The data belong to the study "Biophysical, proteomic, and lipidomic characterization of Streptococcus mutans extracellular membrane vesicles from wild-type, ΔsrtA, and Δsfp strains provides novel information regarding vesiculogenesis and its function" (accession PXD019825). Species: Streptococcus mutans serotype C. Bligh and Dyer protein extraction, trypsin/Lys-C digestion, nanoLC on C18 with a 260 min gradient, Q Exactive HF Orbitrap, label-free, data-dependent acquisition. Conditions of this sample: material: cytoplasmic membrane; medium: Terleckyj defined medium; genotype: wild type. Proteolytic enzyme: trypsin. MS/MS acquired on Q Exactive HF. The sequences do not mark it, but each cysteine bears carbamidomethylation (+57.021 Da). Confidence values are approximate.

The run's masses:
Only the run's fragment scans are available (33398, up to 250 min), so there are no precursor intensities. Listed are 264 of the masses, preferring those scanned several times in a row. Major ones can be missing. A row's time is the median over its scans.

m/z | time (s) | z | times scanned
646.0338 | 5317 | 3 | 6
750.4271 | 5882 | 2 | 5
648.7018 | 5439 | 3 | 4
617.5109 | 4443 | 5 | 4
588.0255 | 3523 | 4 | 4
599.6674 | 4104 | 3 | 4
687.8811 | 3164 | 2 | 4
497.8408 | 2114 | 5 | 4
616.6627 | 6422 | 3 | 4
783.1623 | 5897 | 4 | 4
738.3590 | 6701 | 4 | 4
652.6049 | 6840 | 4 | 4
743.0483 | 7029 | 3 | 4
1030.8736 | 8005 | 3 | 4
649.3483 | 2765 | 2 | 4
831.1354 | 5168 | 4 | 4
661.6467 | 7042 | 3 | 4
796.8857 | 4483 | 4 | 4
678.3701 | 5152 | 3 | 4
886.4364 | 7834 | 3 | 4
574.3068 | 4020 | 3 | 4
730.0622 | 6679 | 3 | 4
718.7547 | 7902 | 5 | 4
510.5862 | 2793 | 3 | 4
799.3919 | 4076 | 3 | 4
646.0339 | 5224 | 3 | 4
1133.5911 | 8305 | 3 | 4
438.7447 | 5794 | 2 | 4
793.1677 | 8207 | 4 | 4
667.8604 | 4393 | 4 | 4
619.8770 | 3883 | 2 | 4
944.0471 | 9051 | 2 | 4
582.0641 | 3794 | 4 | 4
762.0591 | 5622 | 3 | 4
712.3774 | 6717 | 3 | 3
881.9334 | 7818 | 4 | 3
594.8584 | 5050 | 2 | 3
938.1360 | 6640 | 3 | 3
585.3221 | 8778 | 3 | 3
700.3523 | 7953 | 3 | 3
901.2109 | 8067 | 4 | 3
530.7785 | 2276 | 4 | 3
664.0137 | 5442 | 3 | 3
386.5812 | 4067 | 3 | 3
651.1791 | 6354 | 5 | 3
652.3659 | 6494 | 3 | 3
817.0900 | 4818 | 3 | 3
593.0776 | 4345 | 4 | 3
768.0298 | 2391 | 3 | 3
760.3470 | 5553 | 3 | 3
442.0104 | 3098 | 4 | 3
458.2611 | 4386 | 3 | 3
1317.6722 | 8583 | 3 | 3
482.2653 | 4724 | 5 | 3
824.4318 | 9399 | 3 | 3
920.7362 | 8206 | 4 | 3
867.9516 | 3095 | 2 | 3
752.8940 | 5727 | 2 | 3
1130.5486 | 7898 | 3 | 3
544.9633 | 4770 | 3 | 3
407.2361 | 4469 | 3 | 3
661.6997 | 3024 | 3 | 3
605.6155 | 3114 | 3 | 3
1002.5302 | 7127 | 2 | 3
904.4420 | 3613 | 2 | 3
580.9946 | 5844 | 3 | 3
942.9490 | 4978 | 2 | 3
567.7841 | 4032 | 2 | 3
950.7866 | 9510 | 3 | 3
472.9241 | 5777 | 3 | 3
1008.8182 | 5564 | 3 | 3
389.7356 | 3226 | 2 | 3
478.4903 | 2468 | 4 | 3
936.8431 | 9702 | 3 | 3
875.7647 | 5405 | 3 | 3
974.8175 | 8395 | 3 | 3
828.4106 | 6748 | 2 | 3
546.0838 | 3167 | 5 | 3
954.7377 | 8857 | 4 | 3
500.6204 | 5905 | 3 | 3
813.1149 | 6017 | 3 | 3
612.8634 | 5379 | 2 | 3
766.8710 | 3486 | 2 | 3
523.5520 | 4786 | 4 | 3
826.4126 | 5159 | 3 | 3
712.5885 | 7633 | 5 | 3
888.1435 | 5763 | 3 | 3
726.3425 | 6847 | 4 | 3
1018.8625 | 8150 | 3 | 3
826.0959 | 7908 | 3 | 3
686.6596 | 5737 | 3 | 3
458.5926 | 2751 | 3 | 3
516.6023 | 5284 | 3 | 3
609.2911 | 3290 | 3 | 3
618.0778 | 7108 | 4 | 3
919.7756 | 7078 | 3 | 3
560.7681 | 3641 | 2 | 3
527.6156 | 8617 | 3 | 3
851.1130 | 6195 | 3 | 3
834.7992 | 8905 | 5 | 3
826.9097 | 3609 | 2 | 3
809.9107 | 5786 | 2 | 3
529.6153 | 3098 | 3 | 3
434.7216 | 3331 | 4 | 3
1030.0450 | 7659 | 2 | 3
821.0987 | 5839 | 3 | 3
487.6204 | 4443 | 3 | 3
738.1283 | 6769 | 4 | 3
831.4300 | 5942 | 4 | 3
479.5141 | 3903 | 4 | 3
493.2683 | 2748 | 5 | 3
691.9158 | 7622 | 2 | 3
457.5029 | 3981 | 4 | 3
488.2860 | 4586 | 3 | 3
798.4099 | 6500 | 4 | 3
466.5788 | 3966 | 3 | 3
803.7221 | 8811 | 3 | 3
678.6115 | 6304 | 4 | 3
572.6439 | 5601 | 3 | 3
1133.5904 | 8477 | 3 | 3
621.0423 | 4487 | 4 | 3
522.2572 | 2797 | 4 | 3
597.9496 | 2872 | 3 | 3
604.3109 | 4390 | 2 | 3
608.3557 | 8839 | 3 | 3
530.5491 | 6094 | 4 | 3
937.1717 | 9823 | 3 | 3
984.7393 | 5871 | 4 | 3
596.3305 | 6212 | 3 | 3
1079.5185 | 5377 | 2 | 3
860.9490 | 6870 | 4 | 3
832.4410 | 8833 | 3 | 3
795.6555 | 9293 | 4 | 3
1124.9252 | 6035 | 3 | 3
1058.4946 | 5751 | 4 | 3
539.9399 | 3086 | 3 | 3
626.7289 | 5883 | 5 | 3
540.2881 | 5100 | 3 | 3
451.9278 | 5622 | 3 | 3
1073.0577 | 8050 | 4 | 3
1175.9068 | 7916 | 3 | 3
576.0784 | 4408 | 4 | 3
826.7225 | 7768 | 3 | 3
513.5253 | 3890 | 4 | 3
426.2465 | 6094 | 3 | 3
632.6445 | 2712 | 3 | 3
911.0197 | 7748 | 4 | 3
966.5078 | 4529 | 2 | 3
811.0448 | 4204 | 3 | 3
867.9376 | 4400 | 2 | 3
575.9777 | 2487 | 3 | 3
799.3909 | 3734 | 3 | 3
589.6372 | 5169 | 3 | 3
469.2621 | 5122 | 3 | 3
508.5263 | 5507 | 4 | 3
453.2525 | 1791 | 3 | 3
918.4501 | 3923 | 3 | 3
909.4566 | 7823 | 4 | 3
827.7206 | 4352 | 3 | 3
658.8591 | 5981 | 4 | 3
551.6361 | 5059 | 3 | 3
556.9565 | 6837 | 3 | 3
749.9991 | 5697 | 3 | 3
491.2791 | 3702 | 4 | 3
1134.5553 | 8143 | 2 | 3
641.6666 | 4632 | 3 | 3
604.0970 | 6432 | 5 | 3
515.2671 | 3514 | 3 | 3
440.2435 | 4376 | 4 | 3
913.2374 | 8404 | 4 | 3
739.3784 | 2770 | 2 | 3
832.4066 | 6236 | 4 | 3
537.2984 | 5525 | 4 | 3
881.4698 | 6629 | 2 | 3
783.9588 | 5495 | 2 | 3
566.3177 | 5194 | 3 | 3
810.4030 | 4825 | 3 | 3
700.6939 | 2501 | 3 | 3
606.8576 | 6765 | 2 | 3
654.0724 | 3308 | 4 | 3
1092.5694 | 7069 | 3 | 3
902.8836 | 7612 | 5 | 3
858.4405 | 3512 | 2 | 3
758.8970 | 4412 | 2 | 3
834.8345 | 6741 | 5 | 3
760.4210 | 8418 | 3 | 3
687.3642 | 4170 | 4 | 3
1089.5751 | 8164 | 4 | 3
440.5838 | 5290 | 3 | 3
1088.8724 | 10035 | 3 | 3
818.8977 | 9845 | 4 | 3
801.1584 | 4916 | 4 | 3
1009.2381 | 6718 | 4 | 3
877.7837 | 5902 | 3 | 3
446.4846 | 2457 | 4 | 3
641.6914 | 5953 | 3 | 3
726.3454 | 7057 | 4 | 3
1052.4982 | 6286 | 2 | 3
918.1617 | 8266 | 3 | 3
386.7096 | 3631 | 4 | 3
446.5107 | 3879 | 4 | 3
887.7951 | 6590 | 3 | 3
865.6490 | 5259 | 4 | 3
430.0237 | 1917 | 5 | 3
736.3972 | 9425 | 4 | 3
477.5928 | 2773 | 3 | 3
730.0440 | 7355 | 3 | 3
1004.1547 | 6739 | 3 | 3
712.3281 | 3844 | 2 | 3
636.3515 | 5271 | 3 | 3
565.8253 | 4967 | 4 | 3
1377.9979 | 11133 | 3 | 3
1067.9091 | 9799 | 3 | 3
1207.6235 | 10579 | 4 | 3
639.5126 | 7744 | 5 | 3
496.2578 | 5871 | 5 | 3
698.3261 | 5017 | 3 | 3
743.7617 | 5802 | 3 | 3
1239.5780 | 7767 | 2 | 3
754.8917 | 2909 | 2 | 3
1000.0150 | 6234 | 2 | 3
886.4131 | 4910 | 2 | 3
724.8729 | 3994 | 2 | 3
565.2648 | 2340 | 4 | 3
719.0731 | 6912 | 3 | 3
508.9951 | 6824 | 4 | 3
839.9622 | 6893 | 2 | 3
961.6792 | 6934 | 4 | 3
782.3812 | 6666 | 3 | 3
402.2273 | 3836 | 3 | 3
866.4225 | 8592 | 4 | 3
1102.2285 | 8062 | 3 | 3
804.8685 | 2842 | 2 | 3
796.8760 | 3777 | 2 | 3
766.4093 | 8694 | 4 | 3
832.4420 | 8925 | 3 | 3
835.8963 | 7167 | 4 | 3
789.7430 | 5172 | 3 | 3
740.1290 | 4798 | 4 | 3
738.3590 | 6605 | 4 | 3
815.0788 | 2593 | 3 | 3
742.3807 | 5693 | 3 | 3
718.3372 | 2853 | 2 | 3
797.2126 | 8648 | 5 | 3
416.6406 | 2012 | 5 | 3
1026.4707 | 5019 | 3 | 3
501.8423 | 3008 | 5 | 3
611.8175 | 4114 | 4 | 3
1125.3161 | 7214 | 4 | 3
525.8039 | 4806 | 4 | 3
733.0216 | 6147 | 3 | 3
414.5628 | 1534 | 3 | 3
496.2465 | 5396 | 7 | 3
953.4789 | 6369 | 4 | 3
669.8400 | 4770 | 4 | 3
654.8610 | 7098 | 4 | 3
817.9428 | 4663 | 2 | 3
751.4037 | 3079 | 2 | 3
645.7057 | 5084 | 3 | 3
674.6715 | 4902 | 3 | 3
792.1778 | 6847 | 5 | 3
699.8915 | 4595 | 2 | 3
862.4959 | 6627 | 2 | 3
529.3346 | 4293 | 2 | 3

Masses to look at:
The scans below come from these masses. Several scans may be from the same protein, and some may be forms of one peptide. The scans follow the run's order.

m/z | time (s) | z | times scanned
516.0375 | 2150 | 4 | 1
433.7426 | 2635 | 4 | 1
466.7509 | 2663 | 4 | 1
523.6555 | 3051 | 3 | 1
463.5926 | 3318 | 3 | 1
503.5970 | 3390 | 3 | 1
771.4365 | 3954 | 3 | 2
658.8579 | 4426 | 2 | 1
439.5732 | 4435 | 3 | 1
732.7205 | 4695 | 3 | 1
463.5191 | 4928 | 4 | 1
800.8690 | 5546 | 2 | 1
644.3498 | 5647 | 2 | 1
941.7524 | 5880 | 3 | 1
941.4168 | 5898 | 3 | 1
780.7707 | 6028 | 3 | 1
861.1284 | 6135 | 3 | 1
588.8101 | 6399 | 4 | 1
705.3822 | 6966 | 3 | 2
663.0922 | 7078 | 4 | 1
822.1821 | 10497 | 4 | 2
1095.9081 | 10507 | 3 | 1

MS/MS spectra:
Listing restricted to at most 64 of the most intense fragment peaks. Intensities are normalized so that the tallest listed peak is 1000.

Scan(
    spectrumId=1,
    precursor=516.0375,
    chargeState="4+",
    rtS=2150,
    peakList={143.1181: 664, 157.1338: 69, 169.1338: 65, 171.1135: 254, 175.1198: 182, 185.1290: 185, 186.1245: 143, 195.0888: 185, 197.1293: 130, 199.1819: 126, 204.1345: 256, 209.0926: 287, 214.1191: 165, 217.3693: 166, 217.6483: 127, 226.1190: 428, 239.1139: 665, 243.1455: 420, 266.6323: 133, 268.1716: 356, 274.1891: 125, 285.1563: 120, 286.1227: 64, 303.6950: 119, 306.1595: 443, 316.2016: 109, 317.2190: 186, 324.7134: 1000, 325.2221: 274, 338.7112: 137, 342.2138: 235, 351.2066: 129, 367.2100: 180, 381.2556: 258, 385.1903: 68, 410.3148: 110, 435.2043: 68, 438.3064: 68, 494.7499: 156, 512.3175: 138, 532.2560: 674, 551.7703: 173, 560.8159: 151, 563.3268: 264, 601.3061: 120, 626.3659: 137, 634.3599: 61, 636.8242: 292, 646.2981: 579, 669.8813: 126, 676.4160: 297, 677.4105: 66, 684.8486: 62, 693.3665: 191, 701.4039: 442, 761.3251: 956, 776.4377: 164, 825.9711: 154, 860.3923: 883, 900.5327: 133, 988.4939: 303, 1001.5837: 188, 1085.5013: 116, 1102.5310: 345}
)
Candidate sequences:
1. THKPVILAVNKVDNPEMR (0.99)
Fragment matches:
internal AV-CO 143.12
internal LA-CO 157.13
internal PV-CO 169.13
internal AV 171.11
y_1 175.12
internal LA 185.13
internal VN-CO 186.12
internal PV 197.13
internal VN 214.12
b_2 239.11
internal NK 243.15
y_4^2 266.63
internal AVN 285.16
y_2 306.16
internal KPV 325.22
b_6^2 338.71
internal VNK 342.21
b_3 367.21
y_3 435.20
internal KPVI 438.31
y_8^2 494.75
y_4 532.26
y_9^2 551.77
b_5 563.33
y_10^2 601.31
y_11^2 636.82
y_5 646.30
b_6 676.42
y_12-NH3^2 684.85
y_12^2 693.37
y_6 761.33
y_7 860.39
y_8 988.49
y_9-NH3 1085.50
y_9 1102.53

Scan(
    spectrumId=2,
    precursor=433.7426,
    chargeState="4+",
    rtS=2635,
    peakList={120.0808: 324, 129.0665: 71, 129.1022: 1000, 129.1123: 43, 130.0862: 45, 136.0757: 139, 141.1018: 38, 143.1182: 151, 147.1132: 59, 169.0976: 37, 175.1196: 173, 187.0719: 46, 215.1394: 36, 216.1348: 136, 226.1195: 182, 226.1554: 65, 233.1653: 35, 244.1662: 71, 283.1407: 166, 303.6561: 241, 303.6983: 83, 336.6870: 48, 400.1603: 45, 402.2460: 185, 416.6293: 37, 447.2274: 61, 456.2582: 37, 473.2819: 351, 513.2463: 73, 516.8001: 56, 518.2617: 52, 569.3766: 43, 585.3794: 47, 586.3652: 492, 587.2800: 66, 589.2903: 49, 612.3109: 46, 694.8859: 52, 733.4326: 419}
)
Candidate sequences:
1. GASKGEGLGNKFLANIR (0.99)
Fragment matches:
Imm-F 120.08
b_2 129.07
Imm-R 129.11
y_1 175.12
internal GE 187.07
internal SK 216.13
y_3 402.25
y_4-NH3 456.26
y_4 473.28
y_9^2 516.80
y_5 586.37
b_7 587.28
y_13^2 694.89
y_6 733.43

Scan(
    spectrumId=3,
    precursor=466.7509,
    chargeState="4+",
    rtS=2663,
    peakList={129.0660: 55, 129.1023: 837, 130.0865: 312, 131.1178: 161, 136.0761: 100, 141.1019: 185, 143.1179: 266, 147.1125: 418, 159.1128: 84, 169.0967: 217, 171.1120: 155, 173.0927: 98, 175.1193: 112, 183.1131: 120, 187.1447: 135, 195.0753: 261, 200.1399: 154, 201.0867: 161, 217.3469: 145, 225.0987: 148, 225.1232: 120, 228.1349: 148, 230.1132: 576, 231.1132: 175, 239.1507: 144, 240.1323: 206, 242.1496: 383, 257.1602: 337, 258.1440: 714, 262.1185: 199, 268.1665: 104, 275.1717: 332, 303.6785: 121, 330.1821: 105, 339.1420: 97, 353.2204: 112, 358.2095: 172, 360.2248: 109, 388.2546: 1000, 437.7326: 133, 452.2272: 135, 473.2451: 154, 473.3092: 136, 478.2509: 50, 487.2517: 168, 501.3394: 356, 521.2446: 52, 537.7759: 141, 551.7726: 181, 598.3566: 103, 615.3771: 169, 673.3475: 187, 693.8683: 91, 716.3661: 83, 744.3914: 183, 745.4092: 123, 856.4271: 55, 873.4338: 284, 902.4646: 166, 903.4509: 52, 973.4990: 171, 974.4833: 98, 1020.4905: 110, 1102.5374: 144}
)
Candidate sequences:
1. TQKDKDSVAEFNILQK (0.99)
Fragment matches:
y_1-H2O 129.10
y_1-NH3 130.09
internal VA-CO 143.12
y_1 147.11
internal VA 171.11
internal AE-CO 173.09
internal NI-CO 200.14
internal AE 201.09
internal NI 228.13
b_2 230.11
internal LQ 242.15
y_2-H2O 257.16
y_2-NH3 258.14
internal FN 262.12
y_2 275.17
b_3 358.21
y_3 388.25
y_7-NH3^2 437.73
b_9-H2O^2 478.25
b_9^2 487.25
y_4 501.34
b_10^2 551.77
y_5-NH3 598.36
y_5 615.38
b_6 716.37
b_8 902.46
b_9 973.50
b_10 1102.54

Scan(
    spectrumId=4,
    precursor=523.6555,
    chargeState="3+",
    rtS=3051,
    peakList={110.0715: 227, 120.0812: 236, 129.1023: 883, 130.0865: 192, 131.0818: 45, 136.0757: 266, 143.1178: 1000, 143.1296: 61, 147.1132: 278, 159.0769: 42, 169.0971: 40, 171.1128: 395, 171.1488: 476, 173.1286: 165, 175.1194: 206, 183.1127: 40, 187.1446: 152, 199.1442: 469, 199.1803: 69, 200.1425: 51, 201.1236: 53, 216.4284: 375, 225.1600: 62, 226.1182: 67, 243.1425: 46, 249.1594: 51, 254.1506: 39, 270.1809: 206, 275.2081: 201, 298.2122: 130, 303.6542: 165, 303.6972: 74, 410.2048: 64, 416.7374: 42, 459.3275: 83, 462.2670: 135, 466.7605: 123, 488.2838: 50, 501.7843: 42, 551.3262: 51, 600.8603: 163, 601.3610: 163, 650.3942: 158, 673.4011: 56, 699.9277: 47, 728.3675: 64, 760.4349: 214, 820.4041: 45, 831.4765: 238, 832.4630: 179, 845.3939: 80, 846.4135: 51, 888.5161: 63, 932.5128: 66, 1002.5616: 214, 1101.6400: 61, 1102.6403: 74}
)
Candidate sequences:
1. GIVVVVNKWDAIKK (0.99)
Fragment matches:
y_1-H2O 129.10
y_1-NH3 130.09
a_2 143.12
y_1 147.11
b_2 171.11
b_3 270.18
y_2 275.21
internal VVV 298.21
y_4 459.33
y_8^2 501.78
y_9^2 551.33
y_10^2 600.86
y_10^2 13C 601.36
y_11^2 650.39
y_12^2 699.93
y_6 760.43
y_7 888.52
y_8 1002.56
y_9 1101.64
y_9 13C 1102.64

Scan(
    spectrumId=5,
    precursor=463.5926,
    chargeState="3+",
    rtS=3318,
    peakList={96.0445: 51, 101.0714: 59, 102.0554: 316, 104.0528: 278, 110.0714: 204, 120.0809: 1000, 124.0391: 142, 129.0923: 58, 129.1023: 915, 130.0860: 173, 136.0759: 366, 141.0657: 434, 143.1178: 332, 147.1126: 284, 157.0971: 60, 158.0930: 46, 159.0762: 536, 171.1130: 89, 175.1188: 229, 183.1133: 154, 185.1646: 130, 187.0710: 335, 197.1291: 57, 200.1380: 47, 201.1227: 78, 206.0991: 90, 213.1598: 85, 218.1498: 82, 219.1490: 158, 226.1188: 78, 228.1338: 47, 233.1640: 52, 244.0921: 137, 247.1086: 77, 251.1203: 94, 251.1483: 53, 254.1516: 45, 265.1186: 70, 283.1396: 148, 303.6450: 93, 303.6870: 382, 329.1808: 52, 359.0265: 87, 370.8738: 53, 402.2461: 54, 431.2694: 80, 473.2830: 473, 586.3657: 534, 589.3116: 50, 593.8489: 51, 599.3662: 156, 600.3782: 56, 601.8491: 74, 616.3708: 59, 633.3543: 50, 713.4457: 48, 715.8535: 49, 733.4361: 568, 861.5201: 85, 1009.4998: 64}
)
Relative to scan 2, the neutral mass is about 343.19 Da lighter. Recurring here: scan 2's y_1, y_3, y_4, y_5 and y_6. Moved by the same mass: scan 2's b_7 to 244.09 (b_3 here).
Candidate sequences:
1. GEGLGNKFLANIR (0.99)
Fragment matches:
Imm-E 102.06
Imm-F 120.08
y_1-NH3 158.09
a_2 159.08
y_1 175.12
b_2 187.07
internal GLG 228.13
b_3 244.09
y_3 402.25
y_7^2 431.27
y_4 473.28
y_5 586.37
y_11^2 601.85
y_6 733.44
y_7 861.52

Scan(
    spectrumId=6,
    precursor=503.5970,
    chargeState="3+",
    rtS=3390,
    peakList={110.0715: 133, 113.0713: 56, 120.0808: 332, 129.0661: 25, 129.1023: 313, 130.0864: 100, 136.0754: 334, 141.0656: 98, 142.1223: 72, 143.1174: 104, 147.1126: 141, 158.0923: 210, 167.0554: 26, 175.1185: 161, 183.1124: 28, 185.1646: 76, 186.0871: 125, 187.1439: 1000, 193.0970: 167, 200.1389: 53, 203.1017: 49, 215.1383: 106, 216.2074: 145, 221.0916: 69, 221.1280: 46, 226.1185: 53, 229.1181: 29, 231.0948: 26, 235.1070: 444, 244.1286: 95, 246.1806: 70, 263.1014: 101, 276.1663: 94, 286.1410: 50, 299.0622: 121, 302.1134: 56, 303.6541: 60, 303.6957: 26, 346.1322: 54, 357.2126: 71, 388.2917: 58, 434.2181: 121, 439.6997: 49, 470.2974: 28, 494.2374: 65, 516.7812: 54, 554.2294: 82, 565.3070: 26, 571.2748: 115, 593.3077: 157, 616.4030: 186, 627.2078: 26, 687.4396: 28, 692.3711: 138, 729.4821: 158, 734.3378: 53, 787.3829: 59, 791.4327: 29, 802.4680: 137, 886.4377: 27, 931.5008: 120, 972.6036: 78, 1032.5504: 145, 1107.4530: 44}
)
Candidate sequences:
1. TIDFTEDEAKIVK (0.90)
Fragment matches:
Imm-F 120.08
y_1-H2O 129.10
y_1-NH3 130.09
y_1 147.11
a_2 187.14
b_2 215.14
y_2 246.18
y_9^2 516.78
y_6 687.44
y_7 802.47
y_8 931.50
y_9 1032.55
Probable second peptide in the scan: HGIEGVVVIGGDGSYHGAMR, charge 4, m/z 503.50; its peaks: y_1 175.12, y_4 434.22, b_5 494.24, y_5 571.27, b_7 692.37, y_6 734.34

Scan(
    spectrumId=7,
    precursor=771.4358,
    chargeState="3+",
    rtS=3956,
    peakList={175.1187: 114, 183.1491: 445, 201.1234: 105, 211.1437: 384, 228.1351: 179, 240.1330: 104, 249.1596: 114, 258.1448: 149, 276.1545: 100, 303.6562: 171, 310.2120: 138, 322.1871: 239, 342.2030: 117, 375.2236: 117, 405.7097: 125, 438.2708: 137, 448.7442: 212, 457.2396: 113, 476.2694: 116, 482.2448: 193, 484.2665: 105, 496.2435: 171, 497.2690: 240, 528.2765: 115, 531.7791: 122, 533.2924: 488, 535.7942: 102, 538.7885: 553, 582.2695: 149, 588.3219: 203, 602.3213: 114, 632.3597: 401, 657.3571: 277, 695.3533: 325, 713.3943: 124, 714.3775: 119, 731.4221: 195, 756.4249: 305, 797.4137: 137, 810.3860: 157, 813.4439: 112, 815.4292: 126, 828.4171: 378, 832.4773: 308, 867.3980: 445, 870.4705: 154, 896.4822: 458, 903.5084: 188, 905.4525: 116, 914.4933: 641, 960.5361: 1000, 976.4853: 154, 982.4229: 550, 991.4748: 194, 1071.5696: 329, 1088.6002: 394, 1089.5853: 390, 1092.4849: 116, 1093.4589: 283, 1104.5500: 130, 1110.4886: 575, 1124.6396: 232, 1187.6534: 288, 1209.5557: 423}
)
Candidate sequences: not identified

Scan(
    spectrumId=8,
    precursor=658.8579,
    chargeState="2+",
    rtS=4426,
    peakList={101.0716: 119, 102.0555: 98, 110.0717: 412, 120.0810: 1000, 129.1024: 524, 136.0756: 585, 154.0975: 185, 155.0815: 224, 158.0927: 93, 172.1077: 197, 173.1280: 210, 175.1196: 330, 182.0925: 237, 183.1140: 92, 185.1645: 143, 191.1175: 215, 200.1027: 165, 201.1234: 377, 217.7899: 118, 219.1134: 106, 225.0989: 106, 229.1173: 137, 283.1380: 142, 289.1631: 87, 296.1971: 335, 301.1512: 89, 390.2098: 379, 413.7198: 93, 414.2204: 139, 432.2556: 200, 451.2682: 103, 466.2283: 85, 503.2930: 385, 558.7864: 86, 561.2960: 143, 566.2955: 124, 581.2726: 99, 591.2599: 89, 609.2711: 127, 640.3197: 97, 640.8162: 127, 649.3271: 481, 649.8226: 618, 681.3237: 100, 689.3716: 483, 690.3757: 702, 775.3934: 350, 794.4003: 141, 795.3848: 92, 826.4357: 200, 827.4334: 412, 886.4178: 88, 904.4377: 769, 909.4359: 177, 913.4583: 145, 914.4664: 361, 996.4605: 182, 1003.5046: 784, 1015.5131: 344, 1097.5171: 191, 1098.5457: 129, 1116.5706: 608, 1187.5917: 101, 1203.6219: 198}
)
Candidate sequences:
1. ISIVEDVEGVTR (0.99)
Fragment matches:
Imm-E 102.06
y_1-NH3 158.09
a_2 173.13
y_1 175.12
b_2-H2O 183.11
b_2 201.12
b_3-H2O 296.20
y_4 432.26
y_5 561.30
y_7 775.39
y_8-H2O 886.42
y_8 904.44
y_9 1003.50
y_11 1203.62

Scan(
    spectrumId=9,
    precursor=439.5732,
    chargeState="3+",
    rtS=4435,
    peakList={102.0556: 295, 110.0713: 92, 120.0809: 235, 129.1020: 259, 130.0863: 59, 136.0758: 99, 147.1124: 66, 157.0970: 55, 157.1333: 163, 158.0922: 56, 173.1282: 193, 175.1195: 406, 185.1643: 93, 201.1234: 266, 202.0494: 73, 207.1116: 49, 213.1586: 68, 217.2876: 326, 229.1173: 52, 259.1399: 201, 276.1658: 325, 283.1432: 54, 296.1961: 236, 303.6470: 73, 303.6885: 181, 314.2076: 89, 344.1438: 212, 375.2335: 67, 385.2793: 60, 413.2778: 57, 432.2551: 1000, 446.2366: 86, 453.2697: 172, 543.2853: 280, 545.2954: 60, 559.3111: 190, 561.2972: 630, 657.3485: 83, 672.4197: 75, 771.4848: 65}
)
Same neutral mass as scan 8, in a different charge state and at about the same time. Recurring here: scan 8's b_2, y_1, y_4 and y_5.
Candidate sequences:
1. ISIVEDVEGVTR (0.99)
Fragment matches:
Imm-E 102.06
internal GV-CO 129.10
internal GV 157.10
y_1-NH3 158.09
a_2 173.13
y_1 175.12
internal IV-CO 185.16
b_2 201.12
internal IV 213.16
internal VE 229.12
y_2-NH3 259.14
y_2 276.17
b_3-H2O 296.20
b_3 314.21
internal VED 344.14
y_3 375.23
a_4 385.28
b_4 413.28
y_4 432.26
y_5-H2O 543.29
y_5 561.30
b_6 657.35

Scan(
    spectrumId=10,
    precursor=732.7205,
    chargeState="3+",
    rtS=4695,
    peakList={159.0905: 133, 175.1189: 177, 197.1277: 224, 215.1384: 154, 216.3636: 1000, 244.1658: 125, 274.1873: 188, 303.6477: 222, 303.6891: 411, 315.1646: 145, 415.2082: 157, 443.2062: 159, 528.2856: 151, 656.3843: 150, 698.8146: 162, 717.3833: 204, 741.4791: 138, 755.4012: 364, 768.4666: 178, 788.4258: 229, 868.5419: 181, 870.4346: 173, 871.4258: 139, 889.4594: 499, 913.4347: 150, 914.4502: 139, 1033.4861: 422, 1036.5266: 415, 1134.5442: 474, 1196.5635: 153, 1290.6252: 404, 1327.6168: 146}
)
Candidate sequences:
1. AAYHLLGLGTYFTAGEKEVR (0.90)
Fragment matches:
y_1 175.12
y_2 274.19
internal GEK 315.16
a_4 415.21
b_4 443.21
y_6 717.38
y_14-H2O^2 755.40
y_7 788.43
y_8 889.46
y_9 1036.53

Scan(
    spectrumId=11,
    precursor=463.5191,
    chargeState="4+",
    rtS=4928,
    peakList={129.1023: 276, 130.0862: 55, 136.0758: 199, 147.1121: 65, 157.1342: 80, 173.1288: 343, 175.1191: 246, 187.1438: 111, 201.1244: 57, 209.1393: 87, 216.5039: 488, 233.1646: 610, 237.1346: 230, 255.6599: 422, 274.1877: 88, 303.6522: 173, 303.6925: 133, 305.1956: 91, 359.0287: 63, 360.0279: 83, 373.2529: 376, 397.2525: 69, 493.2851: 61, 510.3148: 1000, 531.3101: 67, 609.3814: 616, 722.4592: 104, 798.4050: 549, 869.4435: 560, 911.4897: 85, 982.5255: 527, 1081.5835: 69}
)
Candidate sequences:
1. FLANIREVDAIVHVVR (0.90)
Fragment matches:
y_1 175.12
internal VH-CO 209.14
a_2 233.16
internal VH 237.13
y_4^2 255.66
y_2 274.19
y_5^2 305.20
y_3 373.25
y_7^2 397.25
y_4-NH3 493.29
y_4 510.31
y_5 609.38
y_6 722.46

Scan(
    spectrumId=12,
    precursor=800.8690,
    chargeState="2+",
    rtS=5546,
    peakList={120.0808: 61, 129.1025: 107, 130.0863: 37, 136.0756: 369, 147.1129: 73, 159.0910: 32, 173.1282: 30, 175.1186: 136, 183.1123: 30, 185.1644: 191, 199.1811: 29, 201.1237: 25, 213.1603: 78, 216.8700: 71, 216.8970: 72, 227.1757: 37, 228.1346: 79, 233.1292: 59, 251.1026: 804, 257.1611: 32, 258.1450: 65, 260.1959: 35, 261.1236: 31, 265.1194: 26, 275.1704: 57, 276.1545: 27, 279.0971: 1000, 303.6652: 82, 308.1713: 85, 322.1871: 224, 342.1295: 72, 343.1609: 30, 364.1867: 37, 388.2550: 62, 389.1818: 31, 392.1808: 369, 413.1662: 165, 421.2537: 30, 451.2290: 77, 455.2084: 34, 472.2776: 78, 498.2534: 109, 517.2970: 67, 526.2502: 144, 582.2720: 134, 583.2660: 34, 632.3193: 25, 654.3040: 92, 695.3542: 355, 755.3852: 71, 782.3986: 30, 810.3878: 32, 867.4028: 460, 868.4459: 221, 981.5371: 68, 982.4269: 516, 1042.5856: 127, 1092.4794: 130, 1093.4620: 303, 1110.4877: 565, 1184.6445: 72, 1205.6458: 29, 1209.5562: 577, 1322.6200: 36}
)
Candidate sequences:
1. DYIVQDGDIMEFR (0.99)
Fragment matches:
Imm-F 120.08
Imm-Y 136.08
y_1 175.12
internal IV-CO 185.16
internal IV 213.16
internal VQ 228.13
a_2 251.10
b_2 279.10
y_2 322.19
internal VQD 343.16
a_3 364.19
b_3 392.18
y_3 451.23
y_4 582.27
y_5 695.35
y_6 810.39
y_7 867.40
y_8 982.43
y_9-H2O 1092.48
y_9-NH3 1093.46
y_9 1110.49
y_10 1209.56

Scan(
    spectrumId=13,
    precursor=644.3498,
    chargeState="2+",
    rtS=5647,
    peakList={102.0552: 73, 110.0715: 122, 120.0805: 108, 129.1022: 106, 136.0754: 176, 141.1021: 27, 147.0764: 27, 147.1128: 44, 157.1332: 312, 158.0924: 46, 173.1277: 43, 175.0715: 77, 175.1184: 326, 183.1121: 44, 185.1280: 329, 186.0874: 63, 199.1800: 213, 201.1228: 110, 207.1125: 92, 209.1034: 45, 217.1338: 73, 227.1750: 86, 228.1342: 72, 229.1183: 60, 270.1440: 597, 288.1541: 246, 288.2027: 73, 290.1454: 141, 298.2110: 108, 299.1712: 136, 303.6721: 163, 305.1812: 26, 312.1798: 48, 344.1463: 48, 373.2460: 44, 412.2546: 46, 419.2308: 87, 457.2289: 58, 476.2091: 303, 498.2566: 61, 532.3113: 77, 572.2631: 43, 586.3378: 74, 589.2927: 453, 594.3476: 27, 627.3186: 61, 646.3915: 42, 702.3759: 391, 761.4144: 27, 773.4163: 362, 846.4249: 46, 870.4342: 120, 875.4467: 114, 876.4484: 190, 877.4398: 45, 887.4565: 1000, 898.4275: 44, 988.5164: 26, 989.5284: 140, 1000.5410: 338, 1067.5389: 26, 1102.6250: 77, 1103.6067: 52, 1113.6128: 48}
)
Candidate sequences:
1. SSLINAILGEDR (0.99)
Fragment matches:
Imm-E 102.06
a_2 147.08
y_1-NH3 158.09
internal SL-CO 173.13
b_2 175.07
y_1 175.12
internal SL-H2O 183.11
internal NA 186.09
internal LI-CO 199.18
internal SL 201.12
internal LI 227.18
internal IN 228.13
b_3-H2O 270.14
b_3 288.15
y_2 290.15
internal INA 299.17
internal LINA 412.25
y_4 476.21
b_5-NH3 498.26
y_5-NH3 572.26
y_5 589.29
y_6 702.38
y_7 773.42
y_8-NH3 870.43
y_8 887.46
y_9 1000.54
Probable second peptide in the scan: AILIDDILNTGK, charge 2, m/z 643.37; its peaks: y_1 147.11, b_2 185.13, b_3 298.21, y_3 305.18, y_5 532.31, y_8 875.45

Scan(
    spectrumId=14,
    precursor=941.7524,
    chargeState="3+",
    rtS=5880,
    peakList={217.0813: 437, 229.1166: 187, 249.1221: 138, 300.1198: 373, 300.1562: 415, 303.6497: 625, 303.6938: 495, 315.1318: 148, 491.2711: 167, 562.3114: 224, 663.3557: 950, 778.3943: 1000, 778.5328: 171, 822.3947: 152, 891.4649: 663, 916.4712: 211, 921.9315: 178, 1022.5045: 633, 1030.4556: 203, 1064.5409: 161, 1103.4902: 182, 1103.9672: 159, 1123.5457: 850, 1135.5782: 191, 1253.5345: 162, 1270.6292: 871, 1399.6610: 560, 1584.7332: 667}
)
Candidate sequences:
1. DAIDTTFTDEEGQEFTMIDTAGMRK isolated at M+1 (0.95)
Fragment matches:
internal DT 217.08
internal ID 229.12
internal TF 249.12
b_3 300.16
y_4 491.27
y_5 562.31
y_6 663.36
y_7 778.39
y_8 891.46
y_16^2 921.93
y_9 1022.50
y_19^2 1103.49
y_10 1123.55
y_22-NH3^2 1253.53
y_11 1270.63
y_12 1399.66
y_14 1584.73

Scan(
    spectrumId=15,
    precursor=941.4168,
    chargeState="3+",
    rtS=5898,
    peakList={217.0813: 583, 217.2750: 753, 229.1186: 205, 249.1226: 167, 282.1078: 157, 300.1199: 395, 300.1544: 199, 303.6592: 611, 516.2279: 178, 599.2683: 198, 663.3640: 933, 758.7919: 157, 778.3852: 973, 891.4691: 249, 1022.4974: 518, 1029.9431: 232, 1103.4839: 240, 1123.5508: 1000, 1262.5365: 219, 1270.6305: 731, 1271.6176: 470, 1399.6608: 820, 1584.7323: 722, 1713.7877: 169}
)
Candidate sequences:
1. DAIDTTFTDEEGQEFTMIDTAGMRK (0.98)
Fragment matches:
internal DT 217.08
internal ID 229.12
internal TF 249.12
b_3 300.15
b_5 516.23
b_6-H2O 599.27
y_6 663.36
y_7 778.39
y_8 891.47
y_9 1022.50
y_18^2 1029.94
y_19^2 1103.48
y_10 1123.55
y_11 1270.63
y_12 1399.66
y_14 1584.73
y_15 1713.79

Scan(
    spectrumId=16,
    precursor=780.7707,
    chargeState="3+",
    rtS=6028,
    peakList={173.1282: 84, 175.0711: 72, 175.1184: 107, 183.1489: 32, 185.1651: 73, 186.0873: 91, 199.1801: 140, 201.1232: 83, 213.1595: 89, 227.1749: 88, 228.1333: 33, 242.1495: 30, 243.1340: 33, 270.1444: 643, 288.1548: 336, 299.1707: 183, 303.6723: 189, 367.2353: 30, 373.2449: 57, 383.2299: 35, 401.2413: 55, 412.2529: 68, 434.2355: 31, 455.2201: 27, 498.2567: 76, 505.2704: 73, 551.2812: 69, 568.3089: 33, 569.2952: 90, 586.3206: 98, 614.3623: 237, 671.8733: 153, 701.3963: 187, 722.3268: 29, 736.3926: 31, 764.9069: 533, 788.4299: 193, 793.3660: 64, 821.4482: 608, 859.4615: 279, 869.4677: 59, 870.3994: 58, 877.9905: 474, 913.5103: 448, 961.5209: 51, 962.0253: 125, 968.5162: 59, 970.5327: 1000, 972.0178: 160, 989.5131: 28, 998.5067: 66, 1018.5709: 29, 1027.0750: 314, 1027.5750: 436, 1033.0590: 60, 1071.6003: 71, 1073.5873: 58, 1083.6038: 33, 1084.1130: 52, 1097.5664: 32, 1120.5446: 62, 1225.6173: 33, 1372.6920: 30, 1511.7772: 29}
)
Compared with scan 13, the neutral mass is about 1052.61 Da heavier. Recurring here: scan 13's b_2, b_3 and y_1.
Candidate sequences:
1. SSLINAILGEDRVIASPVAGTTR (0.99)
Fragment matches:
internal SL-CO 173.13
b_2 175.07
y_1 175.12
internal VI-CO 185.17
internal NA 186.09
internal LI-CO 199.18
internal SL 201.12
internal VI 213.16
internal LI 227.17
internal IN 228.13
b_3-H2O 270.14
b_3 288.15
internal INA 299.17
a_4 373.24
b_4-H2O 383.23
b_4 401.24
internal LINA 412.25
y_4 434.24
b_5-NH3 498.26
y_5 505.27
b_6-H2O 568.31
b_6-NH3 569.30
b_6 586.32
y_12^2 614.36
y_13^2 671.87
y_7 701.40
y_14^2 736.39
y_15^2 764.91
y_8 788.43
y_16^2 821.45
y_9 859.46
y_17-NH3^2 869.47
y_17^2 877.99
y_18^2 913.51
y_19-H2O^2 961.52
y_19-NH3^2 962.03
y_19^2 970.53
y_20-NH3^2 1018.57
y_20^2 1027.08
y_20^2 13C 1027.58
b_21^2 1033.06
y_11 1071.60
b_22^2 1083.60
b_22^2 13C 1084.11
y_15-NH3 1511.78

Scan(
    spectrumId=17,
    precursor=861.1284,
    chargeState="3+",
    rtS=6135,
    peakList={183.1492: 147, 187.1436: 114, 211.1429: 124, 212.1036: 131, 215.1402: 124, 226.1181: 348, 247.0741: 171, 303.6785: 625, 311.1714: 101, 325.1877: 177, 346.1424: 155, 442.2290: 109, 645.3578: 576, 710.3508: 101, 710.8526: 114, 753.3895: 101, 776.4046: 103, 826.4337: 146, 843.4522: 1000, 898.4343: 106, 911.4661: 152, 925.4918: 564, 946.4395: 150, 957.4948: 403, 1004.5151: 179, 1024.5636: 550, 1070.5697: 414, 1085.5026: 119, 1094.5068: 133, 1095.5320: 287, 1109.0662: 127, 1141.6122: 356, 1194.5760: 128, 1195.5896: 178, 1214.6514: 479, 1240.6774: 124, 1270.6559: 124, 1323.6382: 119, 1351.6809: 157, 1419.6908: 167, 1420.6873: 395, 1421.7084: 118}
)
Candidate sequences:
1. IPSAVLNDVVM(+15.99)DAVAINPTPTDKGK (0.90)
Fragment matches:
a_2 183.15
b_2 211.14
internal INP 325.19
internal VLND 442.23
y_6 645.36
y_8-NH3 826.43
y_8 843.45
y_9 957.49
y_10 1070.57
y_11 1141.61
y_12 1240.68
b_13-H2O 1323.64

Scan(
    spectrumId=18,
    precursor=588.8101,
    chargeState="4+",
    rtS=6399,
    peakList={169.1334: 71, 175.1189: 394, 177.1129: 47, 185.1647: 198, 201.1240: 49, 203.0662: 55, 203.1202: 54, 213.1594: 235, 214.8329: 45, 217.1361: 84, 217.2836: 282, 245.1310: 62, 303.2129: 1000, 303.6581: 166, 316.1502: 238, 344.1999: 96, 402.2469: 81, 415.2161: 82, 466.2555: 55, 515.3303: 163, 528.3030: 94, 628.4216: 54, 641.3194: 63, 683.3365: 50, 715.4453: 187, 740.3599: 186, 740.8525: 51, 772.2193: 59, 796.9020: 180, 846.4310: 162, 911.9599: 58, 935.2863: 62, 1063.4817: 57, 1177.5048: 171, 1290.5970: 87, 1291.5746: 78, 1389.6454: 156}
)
Candidate sequences:
1. SDIVLMVLNAEEGIREYDKR isolated at M+2 (0.99)
Fragment matches:
y_1 175.12
internal IV-CO 185.16
b_2 203.07
internal IV 213.16
internal LM-CO 217.14
internal LM 245.13
y_2 303.21
b_3 316.15
internal VLM 344.20
b_4 415.22
b_5 528.30
y_11^2 683.34
y_12^2 740.36
y_13^2 796.90
y_14^2 846.43
y_15^2 911.96

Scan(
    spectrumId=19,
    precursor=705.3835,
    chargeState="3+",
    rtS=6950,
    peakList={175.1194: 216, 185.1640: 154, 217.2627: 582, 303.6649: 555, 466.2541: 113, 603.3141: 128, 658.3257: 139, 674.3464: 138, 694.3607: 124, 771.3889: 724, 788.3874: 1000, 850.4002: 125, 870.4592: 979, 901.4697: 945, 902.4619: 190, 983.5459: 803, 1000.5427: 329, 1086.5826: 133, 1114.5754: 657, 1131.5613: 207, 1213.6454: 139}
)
Candidate sequences:
1. AIDRSDIVLMVLNAEEGIR (0.99)
Fragment matches:
y_1 175.12
y_5 603.31
b_6 658.33
y_6 674.35
b_7 771.39
y_7 788.39
b_8 870.46
y_8 901.47
b_9 983.55
y_9 1000.54
b_10 1114.58
y_10 1131.56
b_11 1213.65

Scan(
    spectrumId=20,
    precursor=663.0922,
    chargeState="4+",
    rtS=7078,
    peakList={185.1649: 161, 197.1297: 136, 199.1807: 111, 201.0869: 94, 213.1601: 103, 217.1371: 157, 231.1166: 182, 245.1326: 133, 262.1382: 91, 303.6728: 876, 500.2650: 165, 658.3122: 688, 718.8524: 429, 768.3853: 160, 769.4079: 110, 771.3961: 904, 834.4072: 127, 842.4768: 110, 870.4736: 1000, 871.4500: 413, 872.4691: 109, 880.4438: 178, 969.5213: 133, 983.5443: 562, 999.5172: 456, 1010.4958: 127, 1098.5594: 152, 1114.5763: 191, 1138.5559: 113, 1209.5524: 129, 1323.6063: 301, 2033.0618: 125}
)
Against scan 19, this peptide measures about 535.21 Da heavier. The peaks in common include scan 19's b_6, b_7, b_8, b_9 and b_10. Moved by the same mass: scan 19's y_6 to 1209.55 (y_10 here), y_7 to 1323.61 (y_11 here).
Candidate sequences:
1. AIDRSDIVLMVLNAEEGIREYDK (0.99)
Fragment matches:
internal IV-CO 185.16
internal AE 201.09
internal IV 213.16
internal LM-CO 217.14
internal MV 231.12
internal LM 245.13
y_2 262.14
b_6 658.31
y_12^2 718.85
y_13^2 768.39
b_7 771.40
b_8 870.47
y_7 880.44
b_9 983.54
b_10 1114.58
y_10 1209.55
y_11 1323.61

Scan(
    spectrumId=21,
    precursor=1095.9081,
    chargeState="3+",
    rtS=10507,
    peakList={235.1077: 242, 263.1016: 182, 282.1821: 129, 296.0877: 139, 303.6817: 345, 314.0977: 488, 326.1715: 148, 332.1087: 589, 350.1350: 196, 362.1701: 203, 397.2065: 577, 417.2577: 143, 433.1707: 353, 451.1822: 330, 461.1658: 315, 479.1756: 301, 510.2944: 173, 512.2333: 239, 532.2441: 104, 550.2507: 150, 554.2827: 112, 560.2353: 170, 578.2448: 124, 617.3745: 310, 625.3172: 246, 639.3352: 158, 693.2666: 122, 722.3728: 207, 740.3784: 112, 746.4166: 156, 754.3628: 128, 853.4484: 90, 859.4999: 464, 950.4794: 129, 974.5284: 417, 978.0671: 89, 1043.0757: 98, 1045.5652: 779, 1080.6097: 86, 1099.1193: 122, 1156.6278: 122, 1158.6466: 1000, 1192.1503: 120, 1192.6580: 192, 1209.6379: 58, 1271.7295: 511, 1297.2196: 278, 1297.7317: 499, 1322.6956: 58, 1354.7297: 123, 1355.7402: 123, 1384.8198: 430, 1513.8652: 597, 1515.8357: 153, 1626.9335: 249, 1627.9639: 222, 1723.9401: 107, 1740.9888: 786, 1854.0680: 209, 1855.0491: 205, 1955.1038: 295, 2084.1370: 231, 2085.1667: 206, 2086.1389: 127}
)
Candidate sequences:
1. ESDFVDPIADIETINLELILADLESINKR (0.99)
Fragment matches:
internal DF-CO 235.11
internal DF 263.10
internal PIA 282.18
b_3-H2O 314.10
internal DPI 326.17
b_3 332.11
internal SDF 350.14
internal DFV 362.17
internal DPIA 397.21
y_3 417.26
a_4 451.18
b_4-H2O 461.17
b_4 479.18
internal PIADI 510.29
a_5 550.25
b_5-H2O 560.24
b_5 578.24
y_5 617.37
internal PIADIE 639.34
b_6 693.27
y_6 746.42
y_7 859.50
y_8 974.53
y_17^2 978.07
y_9 1045.57
y_19^2 1099.12
y_20^2 1156.63
y_10 1158.65
y_21^2 1192.15
y_21^2 13C 1192.66
y_11 1271.73
y_23^2 1297.22
y_23^2 13C 1297.73
y_24^2 1354.73
y_12 1384.82
y_13 1513.87
y_14 1626.93
y_15-NH3 1723.94
y_15 1740.99
y_16 1854.07
y_17 1955.10
y_18 2084.14

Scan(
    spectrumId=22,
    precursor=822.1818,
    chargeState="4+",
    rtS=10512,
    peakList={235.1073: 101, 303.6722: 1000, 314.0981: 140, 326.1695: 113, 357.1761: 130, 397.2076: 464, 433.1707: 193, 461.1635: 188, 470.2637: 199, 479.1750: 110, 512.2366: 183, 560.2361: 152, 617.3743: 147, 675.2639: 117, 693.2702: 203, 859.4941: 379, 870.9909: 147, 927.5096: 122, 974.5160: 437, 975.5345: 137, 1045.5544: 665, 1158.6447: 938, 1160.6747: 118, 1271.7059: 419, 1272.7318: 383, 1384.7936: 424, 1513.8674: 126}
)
Same neutral mass as scan 21, in a different charge state and at about the same time. Recurring here: scan 21's y_5, y_7, y_8, y_9, y_10, y_11, y_12 and y_13.
Candidate sequences:
1. ESDFVDPIADIETINLELILADLESINKR (0.90)
Fragment matches:
b_3-H2O 314.10
internal DPI 326.17
internal NLE 357.18
internal DPIA 397.21
b_4-H2O 461.16
b_4 479.18
b_5-H2O 560.24
y_5 617.37
b_6-H2O 675.26
b_6 693.27
y_7 859.49
y_15^2 870.99
y_8 974.52
y_9 1045.55
y_10 1158.64
y_11 1271.71
y_12 1384.79
y_13 1513.87

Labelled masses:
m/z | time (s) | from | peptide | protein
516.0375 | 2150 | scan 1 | THKPVILAVNKVDNPEMR | der
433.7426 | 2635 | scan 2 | GASKGEGLGNKFLANIR | ychF
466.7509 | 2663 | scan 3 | TQKDKDSVAEFNILQK | ychF
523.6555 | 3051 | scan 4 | GIVVVVNKWDAIKK | der
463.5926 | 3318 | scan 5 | GEGLGNKFLANIR | ychF
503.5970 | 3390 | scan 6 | TIDFTEDEAKIVK | ychF
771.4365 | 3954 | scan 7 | unassigned | -
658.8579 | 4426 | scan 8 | ISIVEDVEGVTR | der
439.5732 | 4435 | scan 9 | ISIVEDVEGVTR | der
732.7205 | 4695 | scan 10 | AAYHLLGLGTYFTAGEKEVR | ychF
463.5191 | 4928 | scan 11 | FLANIREVDAIVHVVR | a variant or close relative of ychF
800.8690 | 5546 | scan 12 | DYIVQDGDIMEFR | ychF
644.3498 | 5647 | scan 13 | SSLINAILGEDR | der
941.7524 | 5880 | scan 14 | DAIDTTFTDEEGQEFTMIDTAGMRK isolated at M+1 | der
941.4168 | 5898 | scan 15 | DAIDTTFTDEEGQEFTMIDTAGMRK | der
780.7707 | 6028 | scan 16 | SSLINAILGEDRVIASPVAGTTR | der
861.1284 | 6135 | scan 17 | IPSAVLNDVVM(+15.99)DAVAINPTPTDKGK | der
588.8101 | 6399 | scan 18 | SDIVLMVLNAEEGIREYDKR isolated at M+2 | der
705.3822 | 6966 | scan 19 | AIDRSDIVLMVLNAEEGIR | der
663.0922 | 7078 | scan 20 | AIDRSDIVLMVLNAEEGIREYDK | der
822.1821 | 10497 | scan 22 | ESDFVDPIADIETINLELILADLESINKR | ychF
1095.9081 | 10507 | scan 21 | ESDFVDPIADIETINLELILADLESINKR | ychF

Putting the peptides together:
- Scans 1, 4, 8, 9, 13, 14, 15, 16, 17, 18, 19 and 20: 10 peptides of GTPase Der (der, Q8DS90). These scans cover residues 28-39, 110-127, 188-235, 254-277, 288-301 and 354-378 of its 436 residues.
- Scans 2, 3, 5, 6, 10, 11, 12, 21 and 22: 8 peptides of Ribosome-binding ATPase YchF (ychF, Q8DWN6) or of its close relatives.